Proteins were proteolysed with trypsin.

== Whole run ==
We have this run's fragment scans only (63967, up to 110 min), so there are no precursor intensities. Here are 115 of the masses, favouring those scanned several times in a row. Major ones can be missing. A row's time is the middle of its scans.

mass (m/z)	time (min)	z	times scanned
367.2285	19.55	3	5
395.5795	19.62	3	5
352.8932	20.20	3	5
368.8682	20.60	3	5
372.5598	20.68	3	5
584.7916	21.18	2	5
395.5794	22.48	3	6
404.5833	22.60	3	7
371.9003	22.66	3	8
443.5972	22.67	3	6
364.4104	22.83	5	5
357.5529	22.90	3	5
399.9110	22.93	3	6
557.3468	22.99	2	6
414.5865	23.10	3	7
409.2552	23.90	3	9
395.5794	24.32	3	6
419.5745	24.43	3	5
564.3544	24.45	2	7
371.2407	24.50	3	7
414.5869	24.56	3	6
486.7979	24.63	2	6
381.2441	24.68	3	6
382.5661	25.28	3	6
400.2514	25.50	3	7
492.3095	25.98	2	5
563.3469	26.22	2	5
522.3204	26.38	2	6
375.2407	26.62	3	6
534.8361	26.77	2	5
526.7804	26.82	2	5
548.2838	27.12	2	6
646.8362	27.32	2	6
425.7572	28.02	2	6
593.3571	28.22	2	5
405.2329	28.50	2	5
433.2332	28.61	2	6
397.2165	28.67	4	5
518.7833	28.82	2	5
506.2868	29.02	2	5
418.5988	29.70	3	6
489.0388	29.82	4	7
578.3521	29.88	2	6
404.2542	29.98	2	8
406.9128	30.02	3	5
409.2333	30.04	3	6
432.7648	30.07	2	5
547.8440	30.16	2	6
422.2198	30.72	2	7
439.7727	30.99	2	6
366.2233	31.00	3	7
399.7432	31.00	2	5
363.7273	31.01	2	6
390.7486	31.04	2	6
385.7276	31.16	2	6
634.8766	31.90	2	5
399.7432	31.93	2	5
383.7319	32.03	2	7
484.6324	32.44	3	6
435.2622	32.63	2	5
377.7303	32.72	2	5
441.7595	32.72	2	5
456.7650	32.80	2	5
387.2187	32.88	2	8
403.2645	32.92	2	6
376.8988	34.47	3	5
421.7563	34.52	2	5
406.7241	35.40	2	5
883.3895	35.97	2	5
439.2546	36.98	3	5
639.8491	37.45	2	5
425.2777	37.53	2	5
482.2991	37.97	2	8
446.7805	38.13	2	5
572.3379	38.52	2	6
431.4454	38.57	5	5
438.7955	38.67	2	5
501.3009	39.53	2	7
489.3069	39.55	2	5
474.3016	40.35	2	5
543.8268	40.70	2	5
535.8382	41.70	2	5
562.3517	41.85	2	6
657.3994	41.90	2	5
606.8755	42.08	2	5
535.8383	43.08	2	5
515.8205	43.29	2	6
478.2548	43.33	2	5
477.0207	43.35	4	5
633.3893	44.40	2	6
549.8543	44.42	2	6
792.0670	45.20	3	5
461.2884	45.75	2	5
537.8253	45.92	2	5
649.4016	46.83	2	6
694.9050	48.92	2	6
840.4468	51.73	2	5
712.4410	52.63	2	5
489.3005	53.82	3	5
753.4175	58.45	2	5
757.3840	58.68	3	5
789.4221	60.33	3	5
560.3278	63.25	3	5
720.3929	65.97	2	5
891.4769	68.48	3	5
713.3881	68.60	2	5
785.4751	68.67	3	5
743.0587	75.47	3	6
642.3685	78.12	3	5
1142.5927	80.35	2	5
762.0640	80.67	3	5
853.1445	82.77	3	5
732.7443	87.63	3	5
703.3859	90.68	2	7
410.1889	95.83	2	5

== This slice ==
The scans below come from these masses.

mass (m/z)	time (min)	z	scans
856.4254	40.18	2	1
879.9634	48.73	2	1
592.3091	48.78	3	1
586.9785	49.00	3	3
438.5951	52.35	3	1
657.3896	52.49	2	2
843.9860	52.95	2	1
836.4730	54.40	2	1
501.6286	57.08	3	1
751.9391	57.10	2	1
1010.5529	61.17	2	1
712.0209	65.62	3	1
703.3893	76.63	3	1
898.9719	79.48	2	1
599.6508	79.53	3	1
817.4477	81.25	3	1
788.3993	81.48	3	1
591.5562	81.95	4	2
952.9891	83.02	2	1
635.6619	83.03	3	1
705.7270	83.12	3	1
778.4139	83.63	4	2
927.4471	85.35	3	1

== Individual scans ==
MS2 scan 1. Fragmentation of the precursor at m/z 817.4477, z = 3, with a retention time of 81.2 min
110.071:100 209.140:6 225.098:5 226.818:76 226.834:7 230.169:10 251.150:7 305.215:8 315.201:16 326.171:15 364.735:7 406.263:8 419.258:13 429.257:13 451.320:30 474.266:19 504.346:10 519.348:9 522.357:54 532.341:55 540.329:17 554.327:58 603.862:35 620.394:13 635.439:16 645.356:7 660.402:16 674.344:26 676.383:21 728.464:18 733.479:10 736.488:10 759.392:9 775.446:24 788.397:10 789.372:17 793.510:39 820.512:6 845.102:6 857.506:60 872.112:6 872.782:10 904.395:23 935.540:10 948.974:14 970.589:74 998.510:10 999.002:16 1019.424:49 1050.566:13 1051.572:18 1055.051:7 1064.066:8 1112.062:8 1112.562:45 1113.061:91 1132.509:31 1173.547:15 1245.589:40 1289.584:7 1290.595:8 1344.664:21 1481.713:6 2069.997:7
Labelled peaks: 110.071 immonium H, 305.215 whole tag, 326.171 int(PVE), 419.258 b(1), 474.266 y(4), 504.346 a(2), 532.341 b(2), 554.327 b(7)++, 603.862 b(8)++, 660.402 b(9)++, 674.344 y(6), 728.464 b(4), 789.372 y(7), 857.506 b(5), 904.395 y(8), 970.589 b(6)
Top candidate: (tmtpro)-NIPVELHVLLNDDAETPTR (high)

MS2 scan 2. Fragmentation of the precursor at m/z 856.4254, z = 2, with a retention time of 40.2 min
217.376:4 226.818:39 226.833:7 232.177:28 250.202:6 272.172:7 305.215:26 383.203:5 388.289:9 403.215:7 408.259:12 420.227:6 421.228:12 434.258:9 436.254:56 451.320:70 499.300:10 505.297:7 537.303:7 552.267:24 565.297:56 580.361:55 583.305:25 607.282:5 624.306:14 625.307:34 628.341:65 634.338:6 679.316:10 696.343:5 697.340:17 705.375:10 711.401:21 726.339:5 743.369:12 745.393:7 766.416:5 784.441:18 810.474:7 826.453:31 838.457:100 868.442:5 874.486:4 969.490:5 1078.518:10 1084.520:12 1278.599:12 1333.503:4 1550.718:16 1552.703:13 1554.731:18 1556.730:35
Labelled peaks: 272.172 y(2), 305.215 whole tag, 383.203 y(3)-NH3, 434.258 b(1), 499.300 y(4), 505.297 b(2), 628.341 y(5), 634.338 b(3), 705.375 b(4), 726.339 y(6)-NH3, 743.369 y(6), 868.442 b(5), 969.490 b(6), 1078.518 y(9), 1084.520 b(7), 1278.599 y(11)
Top candidate: (tmtpro)-EAEAYTN(deam)EVQPR (high)

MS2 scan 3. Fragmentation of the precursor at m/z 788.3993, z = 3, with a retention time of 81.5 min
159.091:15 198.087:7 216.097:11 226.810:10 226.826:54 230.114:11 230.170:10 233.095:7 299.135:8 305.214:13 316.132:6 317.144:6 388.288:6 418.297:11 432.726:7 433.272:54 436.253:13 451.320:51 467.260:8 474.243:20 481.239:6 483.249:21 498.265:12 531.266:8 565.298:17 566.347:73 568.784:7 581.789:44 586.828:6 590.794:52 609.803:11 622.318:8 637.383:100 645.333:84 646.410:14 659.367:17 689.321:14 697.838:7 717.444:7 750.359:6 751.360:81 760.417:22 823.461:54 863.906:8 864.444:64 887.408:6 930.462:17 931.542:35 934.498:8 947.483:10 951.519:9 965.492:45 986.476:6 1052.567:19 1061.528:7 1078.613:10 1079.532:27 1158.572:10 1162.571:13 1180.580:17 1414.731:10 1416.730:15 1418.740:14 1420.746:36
Labelled peaks: 159.091 immonium W, 198.087 int(TN-H2O), 216.097 int(TN), 230.114 int(TQ), 233.095 int(TM), 299.135 int(TNT-H2O), 305.214 whole tag, 317.144 int(TNT), 436.253 b(1), 451.320 y(1), 467.260 y(5)-H2O++, 565.298 b(2), 566.347 y(2), 622.318 b(3), 637.383 y(3), 751.360 b(4), 823.461 y(4), 864.444 b(5), 934.498 y(5)-NH3, 947.483 b(6)-H2O, 951.519 y(5), 965.492 b(6), 1052.567 y(6), 1061.528 b(7)-H2O, 1079.532 b(7), 1162.571 b(8)-H2O, 1180.580 b(8)
Top candidate: (tmtpro)-MEGELTNTMTQWADK(tmtpro) (high)
Probable co-eluting peptide: (tmtpro)-ILDAVDFPPER [z=2] - 498.265 y(4), 645.333 y(5), 646.410 b(3), 717.444 b(4), 930.462 y(8), 931.542 b(6), 1078.613 b(7), 1158.572 y(10)

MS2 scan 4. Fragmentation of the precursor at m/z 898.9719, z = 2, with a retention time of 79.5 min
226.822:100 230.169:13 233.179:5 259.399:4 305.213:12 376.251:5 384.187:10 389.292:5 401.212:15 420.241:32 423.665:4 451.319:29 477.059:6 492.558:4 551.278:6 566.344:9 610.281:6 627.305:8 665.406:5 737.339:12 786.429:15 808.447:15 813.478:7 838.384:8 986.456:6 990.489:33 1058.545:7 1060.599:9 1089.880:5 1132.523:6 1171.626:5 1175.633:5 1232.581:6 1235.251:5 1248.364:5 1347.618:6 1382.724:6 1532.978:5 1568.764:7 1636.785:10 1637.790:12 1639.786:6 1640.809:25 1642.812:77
Labelled peaks: 305.213 whole tag, 420.241 b(1), 451.319 y(1), 551.278 b(2), 566.344 y(2), 665.406 y(3), 737.339 b(4), 838.384 b(5), 1060.599 y(6), 1132.523 b(7), 1175.633 y(7)
Top candidate: (tmtpro)-DMADTFFVDK(tmtpro) (high)

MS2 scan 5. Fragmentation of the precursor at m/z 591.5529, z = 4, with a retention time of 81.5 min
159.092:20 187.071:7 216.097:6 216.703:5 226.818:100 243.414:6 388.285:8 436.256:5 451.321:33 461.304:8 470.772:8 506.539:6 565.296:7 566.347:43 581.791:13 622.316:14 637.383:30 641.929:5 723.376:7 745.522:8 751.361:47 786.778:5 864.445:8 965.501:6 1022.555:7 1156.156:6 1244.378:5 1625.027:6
The same neutral mass as scan 3, in a different charge state and at about the same time. Shared peaks include that scan's b(2), b(3), b(4), b(5), b(6), y(1), y(2) and y(3).
Labelled peaks: 159.092 immonium W, 187.071 int(EG), 216.097 int(TN), 436.256 b(1), 451.321 y(1), 565.296 b(2), 566.347 y(2), 622.316 b(3), 637.383 y(3), 751.361 b(4), 864.445 b(5), 965.501 b(6)
Top candidate: (tmtpro)-MEGELTNTMTQWADK(tmtpro) (high)

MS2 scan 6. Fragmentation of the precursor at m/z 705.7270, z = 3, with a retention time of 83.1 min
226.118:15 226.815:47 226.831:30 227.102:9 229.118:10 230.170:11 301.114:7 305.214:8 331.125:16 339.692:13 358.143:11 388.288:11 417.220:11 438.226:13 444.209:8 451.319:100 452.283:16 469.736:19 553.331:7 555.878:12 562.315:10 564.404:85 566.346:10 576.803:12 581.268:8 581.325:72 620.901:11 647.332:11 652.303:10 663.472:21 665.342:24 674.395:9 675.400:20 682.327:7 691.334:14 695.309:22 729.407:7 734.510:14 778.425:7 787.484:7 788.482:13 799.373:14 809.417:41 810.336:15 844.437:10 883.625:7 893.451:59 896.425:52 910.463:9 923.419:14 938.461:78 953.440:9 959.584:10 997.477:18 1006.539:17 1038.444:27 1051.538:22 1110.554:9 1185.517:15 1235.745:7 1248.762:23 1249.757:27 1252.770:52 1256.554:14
Labelled peaks: 301.114 int(NDA), 305.214 whole tag, 331.125 int(TND), 358.143 int(EPM), 444.209 int(LTND), 451.319 y(1), 452.283 b(1), 553.331 a(2), 564.404 y(2), 581.325 b(2), 663.472 y(3), 734.510 y(4), 809.417 b(4), 910.463 a(5), 938.461 b(5), 1051.538 b(6)
Top candidate: (tmtpro)-FEPMELTNDAVIK(tmtpro) (high)
Probable co-eluting peptide: (tmtpro)-DSGTIDIITPFAYENR [z=3] - 581.268 y(4), 652.303 y(5), 665.342 b(4), 778.425 b(5), 799.373 y(6), 893.451 b(6), 896.425 y(7), 997.477 y(8), 1006.539 b(7), 1110.554 y(9)

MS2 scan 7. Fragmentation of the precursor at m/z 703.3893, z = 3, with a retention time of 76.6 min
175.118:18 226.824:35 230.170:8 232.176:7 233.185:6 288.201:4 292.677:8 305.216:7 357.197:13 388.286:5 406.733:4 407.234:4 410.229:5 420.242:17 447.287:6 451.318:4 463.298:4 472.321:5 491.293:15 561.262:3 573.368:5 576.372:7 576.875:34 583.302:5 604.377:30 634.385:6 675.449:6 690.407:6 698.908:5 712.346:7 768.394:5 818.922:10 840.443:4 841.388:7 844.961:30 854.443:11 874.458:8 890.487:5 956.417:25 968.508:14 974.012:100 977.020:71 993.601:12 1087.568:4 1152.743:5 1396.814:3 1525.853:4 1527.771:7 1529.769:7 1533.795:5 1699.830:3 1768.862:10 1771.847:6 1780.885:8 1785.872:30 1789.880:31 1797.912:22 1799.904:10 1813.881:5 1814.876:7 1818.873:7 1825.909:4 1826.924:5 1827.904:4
Labelled peaks: 175.118 y(1), 288.201 y(2), 305.216 whole tag, 420.242 b(1), 472.321 y(4), 573.368 y(5), 576.875 y(7)++, 583.302 b(2), 634.385 y(8)++, 698.908 y(9)++, 712.346 b(3), 768.394 b(7)++, 818.922 b(8)++, 841.388 b(4), 844.961 y(11)++, 854.443 b(9)++, 956.417 b(5), 1152.743 y(7), 1396.814 y(9), 1525.853 y(10)
Top candidate: (tmtpro)-DYEEDFK(tmtpro)TALLR (high)

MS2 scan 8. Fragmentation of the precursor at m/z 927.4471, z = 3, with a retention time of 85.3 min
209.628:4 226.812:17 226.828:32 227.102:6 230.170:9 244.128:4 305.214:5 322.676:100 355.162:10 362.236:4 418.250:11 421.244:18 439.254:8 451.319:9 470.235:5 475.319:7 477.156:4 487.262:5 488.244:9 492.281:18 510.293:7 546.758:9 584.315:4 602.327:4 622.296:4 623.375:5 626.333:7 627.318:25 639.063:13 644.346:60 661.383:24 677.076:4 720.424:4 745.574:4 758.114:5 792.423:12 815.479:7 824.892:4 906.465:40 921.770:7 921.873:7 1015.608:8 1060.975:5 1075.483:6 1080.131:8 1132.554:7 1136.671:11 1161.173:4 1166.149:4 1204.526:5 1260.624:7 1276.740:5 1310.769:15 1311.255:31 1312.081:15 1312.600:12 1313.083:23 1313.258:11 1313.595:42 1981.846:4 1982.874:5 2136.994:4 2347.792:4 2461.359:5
Labelled peaks: 209.628 y(3)++, 227.102 int(PE), 305.214 whole tag, 322.676 y(5)++, 355.162 int(PEQ), 362.236 b(1), 418.250 y(3), 470.235 int(PESR), 475.319 b(2), 546.758 y(9)++, 626.333 y(5)-H2O, 627.318 y(5)-NH3, 644.346 y(5), 661.383 b(4), 792.423 b(5), 824.892 y(13)++, 906.465 b(6), 921.770 parent-NH3+++, 1075.483 y(9)-NH3, 1132.554 b(8), 1204.526 y(10)-NH3, 1260.624 b(9), 2136.994 b(16)
Top candidate: (tmtpro)-GLGEMNPEQLWETTMDPESRR (high)

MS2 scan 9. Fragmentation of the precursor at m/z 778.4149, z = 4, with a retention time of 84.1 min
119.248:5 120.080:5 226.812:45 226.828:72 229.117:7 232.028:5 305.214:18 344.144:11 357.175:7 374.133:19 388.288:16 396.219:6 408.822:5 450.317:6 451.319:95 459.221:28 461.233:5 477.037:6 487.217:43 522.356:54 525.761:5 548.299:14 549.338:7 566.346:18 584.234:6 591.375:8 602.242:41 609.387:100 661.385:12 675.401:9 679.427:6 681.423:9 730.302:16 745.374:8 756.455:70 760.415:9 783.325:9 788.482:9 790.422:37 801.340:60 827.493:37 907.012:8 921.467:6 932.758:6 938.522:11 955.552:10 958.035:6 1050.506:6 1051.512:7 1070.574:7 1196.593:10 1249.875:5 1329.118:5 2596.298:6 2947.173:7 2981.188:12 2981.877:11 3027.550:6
Labelled peaks: 120.080 immonium F, 305.214 whole tag, 451.319 y(1), 548.299 b(2), 591.375 y(3)-CH4SO, 661.385 b(3), 790.422 b(4), 921.467 b(5), 958.035 b(11)++, 1050.506 b(6), 1051.512 b(6) 13C, 1196.593 y(7)
Top candidate: (tmtpro)-QDLEMEALTFK(tmtpro)PEEWGM(ox)K(tmtpro) (fairly high)

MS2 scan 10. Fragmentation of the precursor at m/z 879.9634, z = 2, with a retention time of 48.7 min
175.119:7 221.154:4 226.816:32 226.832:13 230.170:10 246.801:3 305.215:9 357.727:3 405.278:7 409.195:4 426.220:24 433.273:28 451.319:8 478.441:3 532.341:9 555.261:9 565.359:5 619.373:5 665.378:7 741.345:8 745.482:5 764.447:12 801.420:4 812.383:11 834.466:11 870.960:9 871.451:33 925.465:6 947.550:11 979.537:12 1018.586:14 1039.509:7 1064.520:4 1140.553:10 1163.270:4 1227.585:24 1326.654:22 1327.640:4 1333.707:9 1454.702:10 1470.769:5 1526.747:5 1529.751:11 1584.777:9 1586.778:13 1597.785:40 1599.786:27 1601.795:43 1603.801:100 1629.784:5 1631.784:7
Labelled peaks: 175.119 y(1), 305.215 whole tag, 405.278 a(1), 409.195 y(3)-NH3, 426.220 y(3), 433.273 b(1), 532.341 b(2), 555.261 y(4), 619.373 b(3), 741.345 y(5), 812.383 y(6), 834.466 b(5), 870.960 parent-H2O++, 871.451 parent-NH3++, 925.465 y(7), 947.550 b(6), 1018.586 b(7), 1039.509 y(8), 1140.553 y(9), 1227.585 y(10), 1326.654 y(11), 1333.707 b(9), 1470.769 b(10)
Top candidate: (tmtpro)-QVSTNLAWEHNR (high)

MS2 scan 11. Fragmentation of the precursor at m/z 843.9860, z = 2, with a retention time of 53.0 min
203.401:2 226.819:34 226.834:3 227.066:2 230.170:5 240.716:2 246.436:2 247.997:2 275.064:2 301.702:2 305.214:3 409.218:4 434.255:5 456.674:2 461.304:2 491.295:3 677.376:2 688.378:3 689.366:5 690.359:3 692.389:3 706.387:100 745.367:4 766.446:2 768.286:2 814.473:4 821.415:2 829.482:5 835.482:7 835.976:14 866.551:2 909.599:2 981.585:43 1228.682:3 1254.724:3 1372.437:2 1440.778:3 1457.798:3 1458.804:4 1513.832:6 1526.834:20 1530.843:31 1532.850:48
Labelled peaks: 305.214 whole tag, 409.218 y(3), 434.255 b(1), 688.378 y(6)-H2O, 689.366 y(6)-NH3, 706.387 y(6), 821.415 y(7), 866.551 b(2), 981.585 b(3)
Top candidate: (tmtpro)-EK(tmtpro)DPSLSFR (fairly high)

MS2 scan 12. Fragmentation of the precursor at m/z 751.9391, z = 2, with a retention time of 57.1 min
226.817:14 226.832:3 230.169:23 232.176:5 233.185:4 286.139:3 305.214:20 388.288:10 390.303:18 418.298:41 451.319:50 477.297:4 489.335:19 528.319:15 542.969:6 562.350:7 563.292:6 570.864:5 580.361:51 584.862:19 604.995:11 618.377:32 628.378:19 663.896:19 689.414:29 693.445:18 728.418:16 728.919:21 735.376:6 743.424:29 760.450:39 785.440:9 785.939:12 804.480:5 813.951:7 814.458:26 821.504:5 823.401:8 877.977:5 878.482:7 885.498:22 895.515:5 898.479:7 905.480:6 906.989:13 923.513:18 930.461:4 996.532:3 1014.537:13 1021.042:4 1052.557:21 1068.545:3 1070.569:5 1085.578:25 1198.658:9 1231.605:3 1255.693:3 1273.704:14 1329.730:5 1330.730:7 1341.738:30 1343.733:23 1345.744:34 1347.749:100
Labelled peaks: 305.214 whole tag, 390.303 a(1), 418.298 b(1), 451.319 y(1), 489.335 b(2), 562.350 y(2)-H2O, 580.361 y(2), 618.377 b(3), 689.414 b(4), 743.424 y(3), 760.450 b(5), 814.458 y(4), 885.498 y(5), 895.515 a(6), 923.513 b(6), 996.532 y(6)-H2O, 1014.537 y(6), 1052.557 b(7), 1068.545 y(7)-NH3, 1085.578 y(7)
Top candidate: (tmtpro)-LAEAAYEK(tmtpro) (high)

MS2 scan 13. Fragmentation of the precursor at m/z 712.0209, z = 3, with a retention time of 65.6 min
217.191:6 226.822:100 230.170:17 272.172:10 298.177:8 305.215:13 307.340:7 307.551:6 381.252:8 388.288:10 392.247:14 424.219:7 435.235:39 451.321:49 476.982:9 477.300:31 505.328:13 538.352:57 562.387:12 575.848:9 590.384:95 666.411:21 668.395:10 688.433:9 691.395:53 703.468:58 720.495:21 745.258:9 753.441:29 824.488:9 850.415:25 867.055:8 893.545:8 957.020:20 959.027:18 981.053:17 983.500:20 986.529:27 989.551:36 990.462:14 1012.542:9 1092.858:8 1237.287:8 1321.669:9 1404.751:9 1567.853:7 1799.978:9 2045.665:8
Labelled peaks: none made
Top candidate: no reliable match

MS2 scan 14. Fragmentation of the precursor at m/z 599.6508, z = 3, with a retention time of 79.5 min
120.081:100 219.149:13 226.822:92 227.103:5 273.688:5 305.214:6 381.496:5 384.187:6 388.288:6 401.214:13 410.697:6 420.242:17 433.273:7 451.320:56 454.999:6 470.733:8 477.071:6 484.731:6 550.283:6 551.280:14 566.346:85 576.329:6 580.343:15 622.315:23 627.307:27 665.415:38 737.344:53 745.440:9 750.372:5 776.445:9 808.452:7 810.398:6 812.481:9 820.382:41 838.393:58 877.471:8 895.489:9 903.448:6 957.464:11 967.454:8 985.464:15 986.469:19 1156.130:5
Same neutral mass as scan 4, at another charge and at about the same time. Shared peaks include that scan's b(1), b(2), b(4), b(5), y(1), y(2) and y(3).
Labelled peaks: 120.081 immonium F, 305.214 whole tag, 420.242 b(1), 451.320 y(1), 551.280 b(2), 566.346 y(2), 622.315 b(3), 665.415 y(3), 737.344 b(4), 810.398 a(5), 812.481 y(4), 820.382 b(5)-H2O, 838.393 b(5), 957.464 a(6), 967.454 b(6)-H2O, 985.464 b(6)
Top candidate: (tmtpro)-DMADTFFVDK(tmtpro) (high)

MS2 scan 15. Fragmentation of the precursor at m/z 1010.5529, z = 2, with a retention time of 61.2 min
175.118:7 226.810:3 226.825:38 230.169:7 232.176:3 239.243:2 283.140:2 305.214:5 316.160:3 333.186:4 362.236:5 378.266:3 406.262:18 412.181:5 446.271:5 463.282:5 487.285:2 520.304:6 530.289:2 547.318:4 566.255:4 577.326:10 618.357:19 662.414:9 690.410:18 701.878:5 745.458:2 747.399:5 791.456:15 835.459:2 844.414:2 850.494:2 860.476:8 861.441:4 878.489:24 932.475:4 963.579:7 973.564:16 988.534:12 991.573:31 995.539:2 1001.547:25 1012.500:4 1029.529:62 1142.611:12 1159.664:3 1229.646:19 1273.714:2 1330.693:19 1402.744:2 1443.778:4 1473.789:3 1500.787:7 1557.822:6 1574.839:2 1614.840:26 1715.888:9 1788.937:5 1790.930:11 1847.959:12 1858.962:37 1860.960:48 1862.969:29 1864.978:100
Labelled peaks: 175.118 y(1), 283.140 int(PAN), 305.214 whole tag, 316.160 y(3)-NH3, 333.186 y(3), 378.266 a(1), 406.262 b(1), 412.181 int(PANE), 446.271 y(4), 463.282 b(2), 520.304 b(3), 530.289 y(5)-NH3, 547.318 y(5), 577.326 b(4), 618.357 y(6), 662.414 a(5), 690.410 b(5), 747.399 y(7), 791.456 b(6), 844.414 y(8)-NH3, 850.494 a(7), 860.476 b(7)-H2O, 861.441 y(8), 878.489 b(7), 932.475 y(9), 963.579 a(8), 973.564 b(8)-H2O, 991.573 b(8), 1001.547 parent-H2O++, 1012.500 y(10)-NH3, 1029.529 y(10), 1142.611 y(11), 1159.664 b(10), 1229.646 y(12), 1273.714 b(11), 1330.693 y(13), 1402.744 b(12), 1443.778 y(14), 1473.789 b(13), 1500.787 y(15), 1557.822 y(16), 1574.839 b(14), 1614.840 y(17)
Top candidate: (tmtpro)-TGGGLTSLPANEATLSAR (high)

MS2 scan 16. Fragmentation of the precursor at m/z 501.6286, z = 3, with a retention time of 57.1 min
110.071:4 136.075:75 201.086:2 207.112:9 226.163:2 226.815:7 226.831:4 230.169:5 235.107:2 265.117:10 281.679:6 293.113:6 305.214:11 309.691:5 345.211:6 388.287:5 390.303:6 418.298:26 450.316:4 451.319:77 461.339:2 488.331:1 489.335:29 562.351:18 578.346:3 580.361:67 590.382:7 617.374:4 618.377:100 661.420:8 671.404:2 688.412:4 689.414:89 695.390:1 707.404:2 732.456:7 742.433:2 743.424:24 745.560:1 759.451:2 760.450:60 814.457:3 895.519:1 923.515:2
The same neutral mass as scan 12, in a different charge state and at about the same time. Recurring here: scan 12's b(3), b(4), b(5), b(6), y(1), y(2), y(3) and y(4).
Labelled peaks: 136.075 immonium Y, 201.086 int(AE), 207.112 int(AY-CO), 226.163 y(1)++, 235.107 int(AY), 265.117 int(YE-CO), 281.679 y(2)-H2O++, 293.113 int(YE), 305.214 whole tag, 390.303 a(1), 418.298 b(1), 451.319 y(1), 461.339 a(2), 489.335 b(2), 562.351 y(2)-H2O, 580.361 y(2), 590.382 a(3), 618.377 b(3), 661.420 a(4), 671.404 b(4)-H2O, 689.414 b(4), 732.456 a(5), 742.433 b(5)-H2O, 743.424 y(3), 760.450 b(5), 814.457 y(4), 895.519 a(6), 923.515 b(6)
Top candidate: (tmtpro)-LAEAAYEK(tmtpro) (high)

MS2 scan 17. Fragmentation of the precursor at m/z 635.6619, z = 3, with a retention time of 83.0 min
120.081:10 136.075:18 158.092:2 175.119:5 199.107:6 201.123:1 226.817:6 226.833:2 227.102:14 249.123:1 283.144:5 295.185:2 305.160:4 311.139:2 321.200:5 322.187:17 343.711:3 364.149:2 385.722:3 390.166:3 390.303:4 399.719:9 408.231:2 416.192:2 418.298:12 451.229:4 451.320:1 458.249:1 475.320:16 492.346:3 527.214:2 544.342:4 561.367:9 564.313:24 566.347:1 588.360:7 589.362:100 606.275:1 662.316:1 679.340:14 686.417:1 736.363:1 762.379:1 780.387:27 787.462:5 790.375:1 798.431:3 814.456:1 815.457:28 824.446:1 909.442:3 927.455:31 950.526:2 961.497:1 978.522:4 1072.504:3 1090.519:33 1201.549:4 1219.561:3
Labelled peaks: 120.081 immonium F, 136.075 immonium Y, 158.092 y(1)-NH3, 175.119 y(1), 199.107 int(PE-CO), 227.102 int(PE), 249.123 int(FT), 283.144 int(YF-CO), 305.160 y(2)-NH3, 311.139 int(YF), 322.187 y(2), 364.149 int(FTD), 390.166 int(PEY), 390.303 a(1), 418.298 b(1), 451.229 y(3), 475.320 b(2), 527.214 int(YFTD), 561.367 a(3), 564.313 y(4), 589.362 b(3), 662.316 y(5)-NH3, 679.340 y(5), 686.417 b(4), 762.379 y(6)-H2O, 780.387 y(6), 787.462 a(5), 798.431 b(5)-NH3, 815.457 b(5), 909.442 y(7)-H2O, 927.455 y(7), 950.526 a(6), 961.497 b(6)-NH3, 978.522 b(6), 1072.504 y(8)-H2O, 1090.519 y(8), 1201.549 y(9)-H2O, 1219.561 y(9)
Top candidate: (tmtpro)-IGNPEYFTDIEFR (high)

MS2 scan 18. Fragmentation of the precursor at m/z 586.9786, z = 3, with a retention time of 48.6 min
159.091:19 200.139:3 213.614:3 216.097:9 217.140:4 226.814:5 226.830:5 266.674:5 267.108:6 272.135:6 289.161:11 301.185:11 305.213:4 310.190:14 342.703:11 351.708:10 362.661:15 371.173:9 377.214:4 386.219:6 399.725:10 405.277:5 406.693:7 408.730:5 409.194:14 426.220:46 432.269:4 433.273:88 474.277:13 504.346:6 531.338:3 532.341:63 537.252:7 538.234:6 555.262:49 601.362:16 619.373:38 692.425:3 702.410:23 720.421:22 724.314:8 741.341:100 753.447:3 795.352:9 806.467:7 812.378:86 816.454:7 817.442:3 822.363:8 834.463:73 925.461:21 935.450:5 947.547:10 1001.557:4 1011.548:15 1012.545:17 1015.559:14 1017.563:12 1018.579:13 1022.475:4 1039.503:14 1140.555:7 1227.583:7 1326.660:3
Same neutral mass as scan 10, in a different charge state and at about the same time. Recurring here: that scan's y(4), y(5), y(6), y(7), y(8), y(9), y(10) and y(11).
Labelled peaks: 159.091 immonium W, 213.614 y(3)++, 216.097 int(TN), 267.108 int(EH), 272.135 y(2)-NH3, 289.161 y(2), 305.213 whole tag, 362.661 y(5)-NH3++, 371.173 y(5)++, 405.277 a(1), 406.693 y(6)++, 409.194 y(3)-NH3, 426.220 y(3), 433.273 b(1), 504.346 a(2), 532.341 b(2), 537.252 y(4)-H2O, 538.234 y(4)-NH3, 555.262 y(4), 601.362 b(3)-H2O, 619.373 b(3), 692.425 a(4), 702.410 b(4)-H2O, 720.421 b(4), 724.314 y(5)-NH3, 741.341 y(5), 795.352 y(6)-NH3, 806.467 a(5), 812.378 y(6), 816.454 b(5)-H2O, 817.442 b(5)-NH3, 834.463 b(5), 925.461 y(7), 947.547 b(6), 1001.557 b(7)-NH3, 1018.579 b(7), 1022.475 y(8)-NH3, 1039.503 y(8), 1140.555 y(9), 1227.583 y(10), 1326.660 y(11)
Top candidate: (tmtpro)-QVSTNLAWEHNR (high)

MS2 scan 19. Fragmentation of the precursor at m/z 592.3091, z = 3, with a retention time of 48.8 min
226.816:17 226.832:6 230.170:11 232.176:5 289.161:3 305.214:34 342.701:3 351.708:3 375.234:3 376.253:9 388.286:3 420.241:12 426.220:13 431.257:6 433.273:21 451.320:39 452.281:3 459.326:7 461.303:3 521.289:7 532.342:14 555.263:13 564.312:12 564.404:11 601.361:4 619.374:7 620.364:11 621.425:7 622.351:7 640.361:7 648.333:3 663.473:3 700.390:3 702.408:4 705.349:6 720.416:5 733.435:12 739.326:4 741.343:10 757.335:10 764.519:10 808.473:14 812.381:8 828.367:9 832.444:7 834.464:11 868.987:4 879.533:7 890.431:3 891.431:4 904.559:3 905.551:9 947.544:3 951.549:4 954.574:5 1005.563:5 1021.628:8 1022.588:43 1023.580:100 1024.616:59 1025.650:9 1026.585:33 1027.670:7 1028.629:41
Compared with scan 18, the neutral mass is about 15.99 Da heavier. The peaks in common include scan 18's b(2), b(3), b(4), b(5), b(6), y(2), y(3) and y(4). Moved by the same mass: scan 18's y(5) to 757.335, y(6) to 828.367.
Labelled peaks: 289.161 y(2), 305.214 whole tag, 426.220 y(3), 433.273 b(1), 532.342 b(2), 555.263 y(4), 601.361 b(3)-H2O, 619.374 b(3), 702.408 b(4)-H2O, 720.416 b(4), 739.326 y(5)-H2O, 757.335 y(5), 828.367 y(6), 834.464 b(5), 947.544 b(6)
Top candidate: (tmtpro)-QVSTNLAW(ox)EHNR (medium)

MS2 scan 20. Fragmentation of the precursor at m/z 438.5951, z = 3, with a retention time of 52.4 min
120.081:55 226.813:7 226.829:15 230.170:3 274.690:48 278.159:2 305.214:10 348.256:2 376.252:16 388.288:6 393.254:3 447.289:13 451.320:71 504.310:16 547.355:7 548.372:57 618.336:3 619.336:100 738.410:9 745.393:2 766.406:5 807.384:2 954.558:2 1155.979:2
Labelled peaks: 120.081 immonium F, 274.690 y(2)++, 305.214 whole tag, 348.256 a(1), 376.252 b(1), 447.289 b(2), 451.320 y(1), 504.310 b(3), 548.372 y(2), 619.336 b(4), 738.410 a(5), 766.406 b(5)
Top candidate: (tmtpro)-AAGDFPK(tmtpro) (high)

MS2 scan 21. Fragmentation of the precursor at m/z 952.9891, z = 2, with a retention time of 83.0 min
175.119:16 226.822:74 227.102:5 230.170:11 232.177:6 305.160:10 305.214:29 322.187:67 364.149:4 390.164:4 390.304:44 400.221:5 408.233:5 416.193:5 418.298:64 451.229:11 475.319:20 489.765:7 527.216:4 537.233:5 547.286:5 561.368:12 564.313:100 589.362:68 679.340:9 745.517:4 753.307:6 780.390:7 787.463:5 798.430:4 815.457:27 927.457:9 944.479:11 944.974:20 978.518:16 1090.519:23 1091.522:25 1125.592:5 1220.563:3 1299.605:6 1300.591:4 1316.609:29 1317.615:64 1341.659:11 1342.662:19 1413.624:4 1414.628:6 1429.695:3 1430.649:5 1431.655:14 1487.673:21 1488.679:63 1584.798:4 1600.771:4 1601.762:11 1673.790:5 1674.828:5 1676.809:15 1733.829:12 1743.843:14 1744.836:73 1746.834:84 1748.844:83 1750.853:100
The same neutral mass as scan 17, at another charge and at about the same time. Recurring here: scan 17's y(1), y(2), y(3), y(4), y(5), y(6), y(7) and y(8).
Labelled peaks: 175.119 y(1), 227.102 int(PE), 305.160 y(2)-NH3, 305.214 whole tag, 322.187 y(2), 364.149 int(FTD), 390.164 int(PEY), 390.304 a(1), 418.298 b(1), 451.229 y(3), 475.319 b(2), 527.216 int(YFTD), 537.233 int(PEYF), 547.286 y(4)-NH3, 561.368 a(3), 564.313 y(4), 589.362 b(3), 679.340 y(5), 753.307 int(PEYFTD), 780.390 y(6), 787.463 a(5), 798.430 b(5)-NH3, 815.457 b(5), 927.457 y(7), 944.479 parent-NH3++, 944.974 parent-NH3++ 13C, 978.518 b(6), 1090.519 y(8), 1091.522 y(8) 13C, 1125.592 b(7), 1316.609 y(10), 1341.659 b(9), 1413.624 y(11)-NH3, 1414.628 y(11)-NH3 13C, 1430.649 y(11), 1487.673 y(12)
Top candidate: (tmtpro)-IGNPEYFTDIEFR (high)

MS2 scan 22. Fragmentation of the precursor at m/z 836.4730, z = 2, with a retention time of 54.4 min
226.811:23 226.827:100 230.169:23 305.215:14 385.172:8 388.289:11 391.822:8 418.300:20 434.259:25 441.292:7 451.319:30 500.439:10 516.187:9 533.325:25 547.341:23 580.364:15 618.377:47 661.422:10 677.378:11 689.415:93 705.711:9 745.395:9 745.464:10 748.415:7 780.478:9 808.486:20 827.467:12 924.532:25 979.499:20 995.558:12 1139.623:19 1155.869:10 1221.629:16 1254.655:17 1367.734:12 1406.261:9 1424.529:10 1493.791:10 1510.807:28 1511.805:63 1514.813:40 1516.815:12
Labelled peaks: 305.215 whole tag, 418.300 b(1), 434.259 y(5)++, 451.319 y(1), 533.325 b(2), 580.364 y(2), 677.378 b(4), 748.415 b(5), 780.478 y(4), 827.467 parent-H2O++, 924.532 y(6), 979.499 b(8), 1139.623 y(9), 1221.629 b(10), 1254.655 y(10)
Top candidate: (tmtpro)-LDGSAGSSLEK(tmtpro) (high)

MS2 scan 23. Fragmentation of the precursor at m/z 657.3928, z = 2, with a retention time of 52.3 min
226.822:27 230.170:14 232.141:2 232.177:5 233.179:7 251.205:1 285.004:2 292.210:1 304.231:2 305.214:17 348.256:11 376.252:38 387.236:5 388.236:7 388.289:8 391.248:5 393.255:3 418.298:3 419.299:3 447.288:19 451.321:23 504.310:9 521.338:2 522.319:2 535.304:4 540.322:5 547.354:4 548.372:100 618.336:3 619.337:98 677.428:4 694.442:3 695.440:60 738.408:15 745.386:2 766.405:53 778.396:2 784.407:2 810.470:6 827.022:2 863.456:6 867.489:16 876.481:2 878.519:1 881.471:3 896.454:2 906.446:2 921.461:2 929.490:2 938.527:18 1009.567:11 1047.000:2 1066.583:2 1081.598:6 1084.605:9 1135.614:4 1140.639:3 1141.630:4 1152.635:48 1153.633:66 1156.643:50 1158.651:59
The same neutral mass as scan 20, in a different charge state and at about the same time. Recurring here: scan 20's b(1), b(2), b(3), b(4), b(5), y(1) and y(2).
Labelled peaks: 305.214 whole tag, 348.256 a(1), 376.252 b(1), 447.288 b(2), 451.321 y(1), 504.310 b(3), 548.372 y(2), 619.337 b(4), 677.428 y(3)-H2O, 695.440 y(3), 738.408 a(5), 766.405 b(5), 810.470 y(4), 863.456 b(6), 867.489 y(5), 938.527 y(6)
Top candidate: (tmtpro)-AAGDFPK(tmtpro) (fairly high)

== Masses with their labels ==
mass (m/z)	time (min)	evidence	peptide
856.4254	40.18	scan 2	(tmtpro)-EAEAYTN(deam)EVQPR
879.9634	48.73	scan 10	(tmtpro)-QVSTNLAWEHNR
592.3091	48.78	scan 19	(tmtpro)-QVSTNLAW(ox)EHNR (uncertain)
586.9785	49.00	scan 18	(tmtpro)-QVSTNLAWEHNR
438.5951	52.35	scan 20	(tmtpro)-AAGDFPK(tmtpro)
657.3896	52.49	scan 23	(tmtpro)-AAGDFPK(tmtpro)
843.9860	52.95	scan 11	(tmtpro)-EK(tmtpro)DPSLSFR
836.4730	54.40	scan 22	(tmtpro)-LDGSAGSSLEK(tmtpro)
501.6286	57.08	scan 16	(tmtpro)-LAEAAYEK(tmtpro)
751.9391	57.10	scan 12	(tmtpro)-LAEAAYEK(tmtpro)
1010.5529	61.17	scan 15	(tmtpro)-TGGGLTSLPANEATLSAR
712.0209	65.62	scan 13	unassigned
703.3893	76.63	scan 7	(tmtpro)-DYEEDFK(tmtpro)TALLR
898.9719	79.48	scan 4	(tmtpro)-DMADTFFVDK(tmtpro)
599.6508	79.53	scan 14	(tmtpro)-DMADTFFVDK(tmtpro)
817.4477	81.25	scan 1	(tmtpro)-NIPVELHVLLNDDAETPTR
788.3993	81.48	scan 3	(tmtpro)-MEGELTNTMTQWADK(tmtpro)
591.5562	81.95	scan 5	(tmtpro)-MEGELTNTMTQWADK(tmtpro)
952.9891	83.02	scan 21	(tmtpro)-IGNPEYFTDIEFR
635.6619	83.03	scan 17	(tmtpro)-IGNPEYFTDIEFR
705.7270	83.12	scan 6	(tmtpro)-FEPMELTNDAVIK(tmtpro)
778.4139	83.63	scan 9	(tmtpro)-QDLEMEALTFK(tmtpro)PEEWGM(ox)K(tmtpro)
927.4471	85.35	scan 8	(tmtpro)-GLGEMNPEQLWETTMDPESRR